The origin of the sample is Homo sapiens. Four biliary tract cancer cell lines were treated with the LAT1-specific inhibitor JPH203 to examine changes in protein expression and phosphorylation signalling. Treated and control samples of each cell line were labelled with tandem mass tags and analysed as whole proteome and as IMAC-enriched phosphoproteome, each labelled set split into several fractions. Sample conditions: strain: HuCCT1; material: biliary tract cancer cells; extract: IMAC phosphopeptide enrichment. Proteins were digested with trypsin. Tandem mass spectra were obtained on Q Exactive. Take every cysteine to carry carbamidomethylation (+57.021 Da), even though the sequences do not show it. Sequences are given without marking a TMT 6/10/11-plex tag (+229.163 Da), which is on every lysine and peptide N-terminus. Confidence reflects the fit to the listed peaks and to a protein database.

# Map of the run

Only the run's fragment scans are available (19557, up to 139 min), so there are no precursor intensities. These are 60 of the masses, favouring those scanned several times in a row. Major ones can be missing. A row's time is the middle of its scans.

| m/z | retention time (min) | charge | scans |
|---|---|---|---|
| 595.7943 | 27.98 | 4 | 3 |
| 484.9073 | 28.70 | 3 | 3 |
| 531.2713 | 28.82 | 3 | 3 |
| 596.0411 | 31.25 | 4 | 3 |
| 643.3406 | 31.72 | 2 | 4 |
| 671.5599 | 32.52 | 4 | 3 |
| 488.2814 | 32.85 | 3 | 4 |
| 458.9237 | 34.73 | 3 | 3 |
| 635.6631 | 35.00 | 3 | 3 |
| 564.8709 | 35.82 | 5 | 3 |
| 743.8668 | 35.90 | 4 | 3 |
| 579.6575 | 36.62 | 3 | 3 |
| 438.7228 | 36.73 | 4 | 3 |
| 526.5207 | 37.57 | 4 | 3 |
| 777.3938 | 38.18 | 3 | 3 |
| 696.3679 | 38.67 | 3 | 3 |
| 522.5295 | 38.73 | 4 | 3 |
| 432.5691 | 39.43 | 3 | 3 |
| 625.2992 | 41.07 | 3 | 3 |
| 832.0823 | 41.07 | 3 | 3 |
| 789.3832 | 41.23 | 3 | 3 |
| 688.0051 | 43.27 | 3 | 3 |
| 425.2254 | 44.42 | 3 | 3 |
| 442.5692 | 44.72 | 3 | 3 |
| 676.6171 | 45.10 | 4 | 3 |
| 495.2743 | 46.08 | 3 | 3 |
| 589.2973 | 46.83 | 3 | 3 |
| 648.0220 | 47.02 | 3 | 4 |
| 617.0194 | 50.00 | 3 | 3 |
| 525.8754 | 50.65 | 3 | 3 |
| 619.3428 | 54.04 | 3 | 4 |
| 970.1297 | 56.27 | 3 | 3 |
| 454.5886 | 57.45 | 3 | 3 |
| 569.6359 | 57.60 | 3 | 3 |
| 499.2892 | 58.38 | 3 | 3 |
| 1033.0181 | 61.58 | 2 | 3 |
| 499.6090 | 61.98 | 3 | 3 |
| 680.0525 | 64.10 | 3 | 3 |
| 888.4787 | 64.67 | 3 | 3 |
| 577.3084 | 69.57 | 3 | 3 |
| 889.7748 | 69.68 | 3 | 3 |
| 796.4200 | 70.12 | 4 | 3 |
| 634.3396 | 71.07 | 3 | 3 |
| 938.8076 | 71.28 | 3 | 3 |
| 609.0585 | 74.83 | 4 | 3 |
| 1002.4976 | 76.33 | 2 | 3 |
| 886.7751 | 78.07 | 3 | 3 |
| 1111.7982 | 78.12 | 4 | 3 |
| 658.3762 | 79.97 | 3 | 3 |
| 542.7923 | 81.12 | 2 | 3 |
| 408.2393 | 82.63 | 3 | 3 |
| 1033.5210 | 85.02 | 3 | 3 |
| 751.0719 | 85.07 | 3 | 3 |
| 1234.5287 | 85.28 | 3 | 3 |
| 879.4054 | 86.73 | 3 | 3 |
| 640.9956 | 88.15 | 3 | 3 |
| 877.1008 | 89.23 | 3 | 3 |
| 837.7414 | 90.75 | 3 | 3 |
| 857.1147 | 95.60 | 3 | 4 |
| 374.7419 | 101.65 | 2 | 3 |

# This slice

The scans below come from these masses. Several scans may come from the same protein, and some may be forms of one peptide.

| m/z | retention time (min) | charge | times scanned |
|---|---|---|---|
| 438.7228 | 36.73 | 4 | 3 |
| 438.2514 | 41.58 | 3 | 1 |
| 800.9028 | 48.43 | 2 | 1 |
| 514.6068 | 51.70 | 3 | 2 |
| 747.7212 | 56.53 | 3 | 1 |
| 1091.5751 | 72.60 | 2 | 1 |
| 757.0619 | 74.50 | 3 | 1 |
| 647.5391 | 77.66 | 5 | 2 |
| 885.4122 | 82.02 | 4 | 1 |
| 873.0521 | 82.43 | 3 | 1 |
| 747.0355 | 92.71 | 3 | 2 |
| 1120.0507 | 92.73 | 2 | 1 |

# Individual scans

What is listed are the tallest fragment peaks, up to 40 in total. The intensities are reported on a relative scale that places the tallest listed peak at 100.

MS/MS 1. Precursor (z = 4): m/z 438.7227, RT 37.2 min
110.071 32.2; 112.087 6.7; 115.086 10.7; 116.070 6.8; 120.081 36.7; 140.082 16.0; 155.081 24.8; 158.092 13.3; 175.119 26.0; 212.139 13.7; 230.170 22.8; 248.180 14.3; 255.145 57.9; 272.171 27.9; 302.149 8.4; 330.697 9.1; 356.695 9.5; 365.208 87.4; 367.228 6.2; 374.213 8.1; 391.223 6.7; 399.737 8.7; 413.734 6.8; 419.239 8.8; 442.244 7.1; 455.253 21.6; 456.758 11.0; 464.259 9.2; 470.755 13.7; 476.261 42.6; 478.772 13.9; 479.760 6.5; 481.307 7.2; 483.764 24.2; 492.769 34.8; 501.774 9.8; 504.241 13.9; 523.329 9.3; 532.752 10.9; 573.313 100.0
Peaks accounted for:
175.119 → y1+ +R
272.171 → y2+ +P
419.239 → y3+ +F
476.261 → y4+ +G
573.313 → y5+ +P
367.228 → b1+ +H
523.329 → b2+ +R
330.697 → b3++ +H
158.092 → y1-NH3+
255.145 → y2-NH3+
365.208 → b4-H3PO4++
413.734 → b5-H3PO4++
464.259 → b6-H3PO4++
504.241 → b6-H2O++
492.769 → b7-H3PO4++
532.752 → b7-H2O++
155.081 → int GP
302.149 → int PGF
110.071 → Imm-H
112.087 → Imm-R-NH3
120.081 → Imm-F
230.170 → cleaved tag
Suggested sequence: HRHS[Phospho]PTGPPGFPR
Probability correct: 98%
Source protein: RNA-binding protein 10 (RBM10, P98175)

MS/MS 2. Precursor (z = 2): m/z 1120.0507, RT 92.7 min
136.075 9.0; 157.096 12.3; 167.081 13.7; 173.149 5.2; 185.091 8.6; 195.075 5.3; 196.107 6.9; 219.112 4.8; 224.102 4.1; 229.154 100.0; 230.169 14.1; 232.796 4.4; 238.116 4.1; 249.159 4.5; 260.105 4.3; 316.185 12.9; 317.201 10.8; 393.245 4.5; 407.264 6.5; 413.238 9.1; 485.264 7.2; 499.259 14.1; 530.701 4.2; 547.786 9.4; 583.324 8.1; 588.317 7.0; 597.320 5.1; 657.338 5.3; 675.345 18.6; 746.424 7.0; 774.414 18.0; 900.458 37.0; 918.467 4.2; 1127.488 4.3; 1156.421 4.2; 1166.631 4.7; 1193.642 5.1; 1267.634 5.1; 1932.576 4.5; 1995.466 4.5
Peaks accounted for:
229.154 → y2+ +PL
316.185 → y3+ +S
413.238 → y4+ +P
317.201 → b1+ +S
588.317 → b4+ +PSS
675.345 → b5+ +S
774.414 → b6+ +V
657.338 → b5-H2O+
900.458 → b8-H3PO4+
1193.642 → b11-H3PO4+
746.424 → a6+
157.096 → int VG
167.081 → int PS-H2O
185.091 → int PS
260.105 → int MQ
407.264 → int PPVL
136.075 → Imm-Y
230.169 → cleaved tag
Suggested sequence: SPSSSVGS[Phospho]PPVLYMQPSPL
Probability correct: 99%
Source protein: RNA polymerase I-specific transcription initiation factor RRN3 (RRN3, Q9NYV6)

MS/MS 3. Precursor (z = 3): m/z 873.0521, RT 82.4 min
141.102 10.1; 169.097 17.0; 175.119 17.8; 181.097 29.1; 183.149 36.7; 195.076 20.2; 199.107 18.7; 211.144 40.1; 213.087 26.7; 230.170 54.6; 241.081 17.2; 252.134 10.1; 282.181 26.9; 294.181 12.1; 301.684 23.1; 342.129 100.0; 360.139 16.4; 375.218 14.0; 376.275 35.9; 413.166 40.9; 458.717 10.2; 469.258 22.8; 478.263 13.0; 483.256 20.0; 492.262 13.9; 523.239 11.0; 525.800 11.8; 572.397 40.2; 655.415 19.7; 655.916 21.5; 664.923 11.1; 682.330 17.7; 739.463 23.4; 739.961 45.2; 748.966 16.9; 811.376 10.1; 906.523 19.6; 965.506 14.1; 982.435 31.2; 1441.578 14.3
Peaks accounted for:
175.119 → y1+ +R
682.330 → y5+
811.376 → y6+ +E
982.435 → y8+ +GN
1441.578 → y12+
301.684 → b3-H3PO4++
375.218 → b4-H3PO4++
458.717 → b5-H2O++
965.506 → b6-H3PO4+
483.256 → b6-H3PO4++
523.239 → b6-H2O++
230.170 → cleaved tag
Suggested sequence: FRS[Phospho]FSELPSCDGNESWAYR
Probability correct: 90%
Source protein: Exophilin-5 (EXPH5, Q8NEV8)

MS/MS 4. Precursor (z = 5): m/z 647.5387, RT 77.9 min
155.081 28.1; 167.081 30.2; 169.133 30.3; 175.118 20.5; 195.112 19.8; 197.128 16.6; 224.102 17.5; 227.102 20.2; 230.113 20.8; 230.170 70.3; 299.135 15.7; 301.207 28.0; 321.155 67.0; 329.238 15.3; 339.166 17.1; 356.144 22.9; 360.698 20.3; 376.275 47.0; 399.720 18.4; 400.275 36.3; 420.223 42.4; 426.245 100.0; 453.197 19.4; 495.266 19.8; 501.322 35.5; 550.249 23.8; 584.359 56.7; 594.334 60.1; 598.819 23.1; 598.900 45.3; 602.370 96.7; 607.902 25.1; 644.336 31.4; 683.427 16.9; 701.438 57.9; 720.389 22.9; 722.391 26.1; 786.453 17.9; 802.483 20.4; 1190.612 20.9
Peaks accounted for:
175.118 → y1+ +R
426.245 → y4+ +PGP
301.207 → b1+ +A
400.275 → b2+ +V
501.322 → b3+ +T
602.370 → b4+ +T
701.438 → b5+ +V
802.483 → b6+ +T
495.266 → y5-H3PO4+
594.334 → y6-H3PO4+
722.391 → y7-H3PO4+
1190.612 → y11-H3PO4+
644.336 → y12-H3PO4++
584.359 → b4-H2O+
683.427 → b5-H2O+
155.081 → int PG
169.133 → int PV-CO
195.112 → int PP
197.128 → int PV
227.102 → int PE
230.113 → int TQ
339.166 → int PGPS
356.144 → int PEE
453.197 → int PPEE
550.249 → int PPPEE
230.170 → cleaved tag
Suggested sequence: AVTTVTQSTPVPGPSVPPPEELQVS[Phospho]PGPR
Probability correct: 90%
Source protein: Host cell factor 1 (HCFC1, P51610)

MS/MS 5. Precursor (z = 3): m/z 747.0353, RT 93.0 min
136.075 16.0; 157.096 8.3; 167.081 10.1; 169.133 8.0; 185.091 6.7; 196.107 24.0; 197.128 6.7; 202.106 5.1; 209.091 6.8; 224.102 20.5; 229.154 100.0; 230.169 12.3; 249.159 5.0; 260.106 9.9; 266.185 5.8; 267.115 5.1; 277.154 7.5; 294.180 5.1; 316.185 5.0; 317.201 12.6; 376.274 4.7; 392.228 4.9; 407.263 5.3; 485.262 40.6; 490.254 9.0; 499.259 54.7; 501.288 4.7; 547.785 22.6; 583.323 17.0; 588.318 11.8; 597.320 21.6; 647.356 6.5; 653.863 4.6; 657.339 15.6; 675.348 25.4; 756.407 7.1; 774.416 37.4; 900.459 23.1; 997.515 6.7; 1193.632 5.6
The same neutral mass as scan 2, in a different charge state and at about the same time. Recurring here: scan 2's b1+, b4+, b5+, b6+, y2+ and y3+.
Peaks accounted for:
229.154 → y2+ +PL
316.185 → y3+ +S
317.201 → b1+ +S
501.288 → b3+ +PS
588.318 → b4+ +S
675.348 → b5+ +S
774.416 → b6+ +V
657.339 → b5-H2O+
756.407 → b6-H2O+
900.459 → b8-H3PO4+
997.515 → b9-H3PO4+
1193.632 → b11-H3PO4+
647.356 → a5+
157.096 → int VG
167.081 → int PS-H2O
169.133 → int PV-CO
185.091 → int PS
197.128 → int PV
249.159 → int LY-CO
260.106 → int MQ
277.154 → int LY
294.180 → int PPV
407.263 → int PPVL
136.075 → Imm-Y
230.169 → cleaved tag
Suggested sequence: SPSSSVGS[Phospho]PPVLYMQPSPL
Probability correct: 99%
Source protein: RNA polymerase I-specific transcription initiation factor RRN3 (RRN3, Q9NYV6)

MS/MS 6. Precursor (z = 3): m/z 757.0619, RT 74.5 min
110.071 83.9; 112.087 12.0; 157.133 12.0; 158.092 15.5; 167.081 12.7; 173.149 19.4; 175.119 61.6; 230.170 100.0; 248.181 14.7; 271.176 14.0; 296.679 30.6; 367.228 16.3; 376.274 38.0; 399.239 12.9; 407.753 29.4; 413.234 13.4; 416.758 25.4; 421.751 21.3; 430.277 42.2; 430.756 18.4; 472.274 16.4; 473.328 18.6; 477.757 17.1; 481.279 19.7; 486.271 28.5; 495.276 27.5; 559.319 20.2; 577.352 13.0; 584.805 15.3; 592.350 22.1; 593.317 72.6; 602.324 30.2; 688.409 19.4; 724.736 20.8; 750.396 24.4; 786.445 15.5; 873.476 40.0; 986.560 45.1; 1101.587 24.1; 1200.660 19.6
Peaks accounted for:
175.119 → y1+ +R
430.277 → y4+ +AAL
559.319 → y5+ +E
786.445 → y7+ +NL
873.476 → y8+ +S
986.560 → y9+ +I
1101.587 → y10+ +D
1200.660 → y11+ +V
367.228 → b1+ +H
158.092 → y1-NH3+
271.176 → y2-NH3+
592.350 → b3-H3PO4+
296.679 → b3-H3PO4++
421.751 → b5-H3PO4++
486.271 → b6-H3PO4++
593.317 → b8-H3PO4++
750.396 → b11-H3PO4++
110.071 → Imm-H
112.087 → Imm-R-NH3
230.170 → cleaved tag
Suggested sequence: HRS[Phospho]IHEVDISNLEAALR
Probability correct: 99%
Source protein: Pleckstrin homology domain-containing family A member 6 (PLEKHA6, Q9Y2H5)

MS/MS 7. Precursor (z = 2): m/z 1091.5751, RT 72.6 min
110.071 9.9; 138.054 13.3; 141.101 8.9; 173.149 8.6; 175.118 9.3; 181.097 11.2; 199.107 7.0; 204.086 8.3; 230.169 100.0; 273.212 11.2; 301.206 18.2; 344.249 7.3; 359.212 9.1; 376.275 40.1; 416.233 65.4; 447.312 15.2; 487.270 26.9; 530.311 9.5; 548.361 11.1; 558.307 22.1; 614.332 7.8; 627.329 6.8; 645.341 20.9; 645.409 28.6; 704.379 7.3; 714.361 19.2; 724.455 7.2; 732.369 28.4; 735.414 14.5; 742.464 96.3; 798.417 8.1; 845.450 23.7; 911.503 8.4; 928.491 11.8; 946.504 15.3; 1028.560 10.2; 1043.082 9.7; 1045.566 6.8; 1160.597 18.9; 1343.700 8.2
Peaks accounted for:
376.275 → y1+ +K
447.312 → y2+ +A
548.361 → y3+ +T
645.409 → y4+ +P
742.464 → y5+ +P
301.206 → b1+ +A
416.233 → b2+ +D
487.270 → b3+ +A
558.307 → b4+ +A
645.341 → b5+ +S
732.369 → b6+ +S
845.450 → b7+ +L
946.504 → b8+ +T
1045.566 → b9+ +V
1160.597 → b10+ +D
724.455 → y5-H2O+
627.329 → b5-H2O+
714.361 → b6-H2O+
928.491 → b8-H2O+
273.212 → a1+
530.311 → a4+
704.379 → a6+
181.097 → int PT-H2O
199.107 → int PT
230.169 → cleaved tag
Suggested sequence: ADAASSLTVDVT[Phospho]PPTAK
Probability correct: 99%
Source protein: Golgi reassembly-stacking protein 2 (GORASP2, Q9H8Y8)

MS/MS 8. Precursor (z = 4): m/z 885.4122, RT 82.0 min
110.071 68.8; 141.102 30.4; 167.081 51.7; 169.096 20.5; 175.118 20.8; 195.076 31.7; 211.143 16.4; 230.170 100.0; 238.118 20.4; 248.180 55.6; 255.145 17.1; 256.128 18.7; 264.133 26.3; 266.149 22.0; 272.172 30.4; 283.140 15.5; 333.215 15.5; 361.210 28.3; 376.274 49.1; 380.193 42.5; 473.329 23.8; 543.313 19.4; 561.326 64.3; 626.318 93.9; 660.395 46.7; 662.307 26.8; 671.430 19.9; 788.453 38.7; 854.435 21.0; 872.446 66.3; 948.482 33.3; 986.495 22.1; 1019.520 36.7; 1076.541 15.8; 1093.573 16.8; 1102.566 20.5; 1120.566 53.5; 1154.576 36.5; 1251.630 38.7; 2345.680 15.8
Peaks accounted for:
175.118 → y1+ +R
272.172 → y2+ +P
662.307 → y6+
872.446 → y8+ +PL
986.495 → y9+ +N
1154.576 → y11+ +PA
1251.630 → y12+ +P
626.318 → y12++
361.210 → b1+ +M
561.326 → b3+ +LS
660.395 → b4+ +V
788.453 → b5+ +Q
948.482 → b6+ +C
1019.520 → b7+ +A
1120.566 → b8+ +T
255.145 → y2-NH3+
854.435 → y8-H2O+
543.313 → b3-H2O+
1102.566 → b8-H2O+
333.215 → a1+
141.102 → int PA-CO
169.096 → int PA
211.143 → int PL
238.118 → int SPA-H2O
256.128 → int SPA
266.149 → int APP
283.140 → int PAN
380.193 → int PPAN
230.170 → cleaved tag
Suggested sequence: MLSVQCATPS[Phospho]PPT[Phospho]SPASP[Oxidation]APPANPLSSESPR selected as M+2
Probability correct: 20%
Could also be: MLSVQCATP[Oxidation]S[Phospho]PPT[Phospho]SPASPAPPANPLSSESPR selected as M+2, probability 15%; MLSVQCATPS[Phospho]P[Oxidation]PT[Phospho]SPASPAPPANPLSSESPR selected as M+2, probability 15%; MLSVQCATPS[Phospho]PP[Oxidation]T[Phospho]SPASPAPPANPLSSESPR selected as M+2, probability 15%; other, probability 35%
Source protein: Pleckstrin homology domain-containing family A member 6 (PLEKHA6, Q9Y2H5), if the peptide is right

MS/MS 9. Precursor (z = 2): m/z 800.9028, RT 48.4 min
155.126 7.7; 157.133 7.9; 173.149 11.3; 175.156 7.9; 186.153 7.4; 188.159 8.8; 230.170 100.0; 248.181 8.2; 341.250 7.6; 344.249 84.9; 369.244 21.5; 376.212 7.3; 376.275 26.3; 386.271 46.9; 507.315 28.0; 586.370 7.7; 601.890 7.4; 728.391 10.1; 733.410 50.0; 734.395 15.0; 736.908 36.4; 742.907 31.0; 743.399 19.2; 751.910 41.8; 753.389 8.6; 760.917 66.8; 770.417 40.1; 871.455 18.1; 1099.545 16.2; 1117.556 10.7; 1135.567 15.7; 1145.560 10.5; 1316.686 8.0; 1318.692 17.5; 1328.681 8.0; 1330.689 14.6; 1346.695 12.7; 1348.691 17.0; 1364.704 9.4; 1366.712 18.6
Peaks accounted for:
376.275 → y1+ +K
507.315 → y2+ +M
733.410 → y4+ +PE
386.271 → b1+ +R
1117.556 → y8-H3PO4+
770.417 → b5-H3PO4+
586.370 → a3+
751.910 → prec-H3PO4++
230.170 → cleaved tag
Suggested sequence: RPMSS[Phospho]PEMK
Probability correct: 85%
Could also be: RPMS[Phospho]SPEMK, probability 10%
Source protein: Host cell factor 1 (HCFC1, P51610)

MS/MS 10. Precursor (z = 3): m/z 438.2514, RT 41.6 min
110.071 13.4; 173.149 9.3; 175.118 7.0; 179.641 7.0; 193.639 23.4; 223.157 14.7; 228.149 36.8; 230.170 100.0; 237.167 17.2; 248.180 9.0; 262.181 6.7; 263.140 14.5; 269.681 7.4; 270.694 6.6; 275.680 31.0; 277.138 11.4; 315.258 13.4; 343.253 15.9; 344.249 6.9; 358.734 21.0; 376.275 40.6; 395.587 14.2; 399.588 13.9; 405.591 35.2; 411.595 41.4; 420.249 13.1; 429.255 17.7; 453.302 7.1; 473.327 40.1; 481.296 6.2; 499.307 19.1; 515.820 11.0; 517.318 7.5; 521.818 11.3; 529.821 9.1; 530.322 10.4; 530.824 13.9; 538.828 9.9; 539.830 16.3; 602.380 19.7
Peaks accounted for:
376.275 → y1+ +K
473.327 → y2+ +P
237.167 → y2++
193.639 → b1++ +R
277.138 → b2++ +S[Phospho]
228.149 → b2-H3PO4++
420.249 → b6-H3PO4++
405.591 → prec-H3PO4+++
230.170 → cleaved tag
Suggested sequence: RS[Phospho]ISSPK
Probability correct: 80%
Could also be: RSISS[Phospho]PK, probability 15%
Source protein: Pleckstrin homology domain-containing family A member 6 (PLEKHA6, Q9Y2H5)

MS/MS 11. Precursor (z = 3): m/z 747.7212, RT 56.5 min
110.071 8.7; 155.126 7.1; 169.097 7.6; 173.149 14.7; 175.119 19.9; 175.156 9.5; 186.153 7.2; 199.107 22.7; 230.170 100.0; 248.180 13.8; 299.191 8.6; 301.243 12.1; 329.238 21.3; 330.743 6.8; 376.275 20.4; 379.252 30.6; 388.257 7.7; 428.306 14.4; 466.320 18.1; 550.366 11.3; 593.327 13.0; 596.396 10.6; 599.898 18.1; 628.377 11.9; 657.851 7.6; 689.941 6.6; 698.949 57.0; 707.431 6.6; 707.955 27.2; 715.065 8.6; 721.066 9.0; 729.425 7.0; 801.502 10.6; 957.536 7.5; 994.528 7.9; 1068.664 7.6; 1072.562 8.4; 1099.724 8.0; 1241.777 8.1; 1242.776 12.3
Peaks accounted for:
175.119 → y1+ +R
628.377 → y6+
729.425 → y7+ +T
957.536 → y9+ +EV
1072.562 → y10+ +D
379.252 → b3-H3PO4++
593.327 → b7-H3PO4++
657.851 → b8-H3PO4++
230.170 → cleaved tag
Suggested sequence: TKS[Phospho]PTDDEVTPSAVVR selected as M+1
Probability correct: 70%
Could also be: TKSPT[Phospho]DDEVTPSAVVR selected as M+1, probability 10%; T[Phospho]KSPTDDEVTPSAVVR selected as M+1, probability 10%
Source protein: Pleckstrin homology domain-containing family A member 6 (PLEKHA6, Q9Y2H5)

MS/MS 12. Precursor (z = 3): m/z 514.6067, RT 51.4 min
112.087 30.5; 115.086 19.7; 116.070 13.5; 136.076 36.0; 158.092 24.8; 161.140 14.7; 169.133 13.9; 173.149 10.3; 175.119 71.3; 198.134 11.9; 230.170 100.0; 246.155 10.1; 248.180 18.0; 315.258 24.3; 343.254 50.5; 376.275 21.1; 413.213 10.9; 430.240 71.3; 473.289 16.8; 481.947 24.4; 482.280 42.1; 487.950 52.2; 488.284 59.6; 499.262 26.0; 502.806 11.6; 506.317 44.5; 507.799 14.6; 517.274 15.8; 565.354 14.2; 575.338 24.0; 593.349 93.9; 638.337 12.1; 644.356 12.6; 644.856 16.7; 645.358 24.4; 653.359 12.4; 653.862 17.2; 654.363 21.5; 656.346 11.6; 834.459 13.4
Peaks accounted for:
175.119 → y1+ +R
246.155 → y2+ +A
430.240 → y4+ +PS
343.254 → b1+ +I
506.317 → b2+ +Y
593.349 → b3+ +S
473.289 → b6++ +PVR
158.092 → y1-NH3+
413.213 → y4-NH3+
499.262 → y5-H3PO4+
575.338 → b3-H2O+
507.799 → b7-H3PO4++
315.258 → a1+
565.354 → a3+
481.947 → prec-H3PO4+++
112.087 → Imm-R-NH3
136.076 → Imm-Y
230.170 → cleaved tag
482.280 → prec-H3PO4+++ isotope
Suggested sequence: IYSPVRS[Phospho]PSAR
Probability correct: 90%
Could also be: IYS[Phospho]PVRSPSAR, probability 10%
Source protein: Pleckstrin homology domain-containing family A member 6 (PLEKHA6, Q9Y2H5)

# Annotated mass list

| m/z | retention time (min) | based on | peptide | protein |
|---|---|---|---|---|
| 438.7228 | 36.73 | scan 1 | HRHS[Phospho]PTGPPGFPR | RBM10 |
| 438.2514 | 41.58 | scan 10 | RS[Phospho]ISSPK (site uncertain) | PLEKHA6 |
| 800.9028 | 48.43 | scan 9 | RPMSS[Phospho]PEMK (site uncertain) | HCFC1 |
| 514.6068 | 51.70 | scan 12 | IYSPVRS[Phospho]PSAR (site uncertain) | PLEKHA6 |
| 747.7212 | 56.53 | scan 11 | TKS[Phospho]PTDDEVTPSAVVR selected as M+1 (site uncertain) | PLEKHA6 |
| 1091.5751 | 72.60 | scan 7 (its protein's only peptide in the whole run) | ADAASSLTVDVT[Phospho]PPTAK | GORASP2 (rests on one peptide) |
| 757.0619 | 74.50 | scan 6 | HRS[Phospho]IHEVDISNLEAALR | PLEKHA6 |
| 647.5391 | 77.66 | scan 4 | AVTTVTQSTPVPGPSVPPPEELQVS[Phospho]PGPR | HCFC1 |
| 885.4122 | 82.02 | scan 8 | MLSVQCATPS[Phospho]PPT[Phospho]SPASP[Oxidation]APPANPLSSESPR selected as M+2 (only a guess) | PLEKHA6, if the peptide is right |
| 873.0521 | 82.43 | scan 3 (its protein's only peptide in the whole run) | FRS[Phospho]FSELPSCDGNESWAYR | EXPH5 (rests on one peptide) |
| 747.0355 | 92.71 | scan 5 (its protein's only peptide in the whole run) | SPSSSVGS[Phospho]PPVLYMQPSPL | RRN3 (rests on one peptide) |
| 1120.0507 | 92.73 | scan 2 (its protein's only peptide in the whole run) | SPSSSVGS[Phospho]PPVLYMQPSPL | RRN3 (rests on one peptide) |

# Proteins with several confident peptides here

- Scans 4 and 9: 2 peptides of Host cell factor 1 (HCFC1, P51610). These scans cover residues 1483-1511 and 2016-2024 of its 2035 residues.
- Scans 6, 10, 11 and 12: 4 peptides of Pleckstrin homology domain-containing family A member 6 (PLEKHA6, Q9Y2H5). These scans cover residues 470-480, 502-508, 775-790 and 865-881 of its 1048 residues. Scan 8 may belong here too.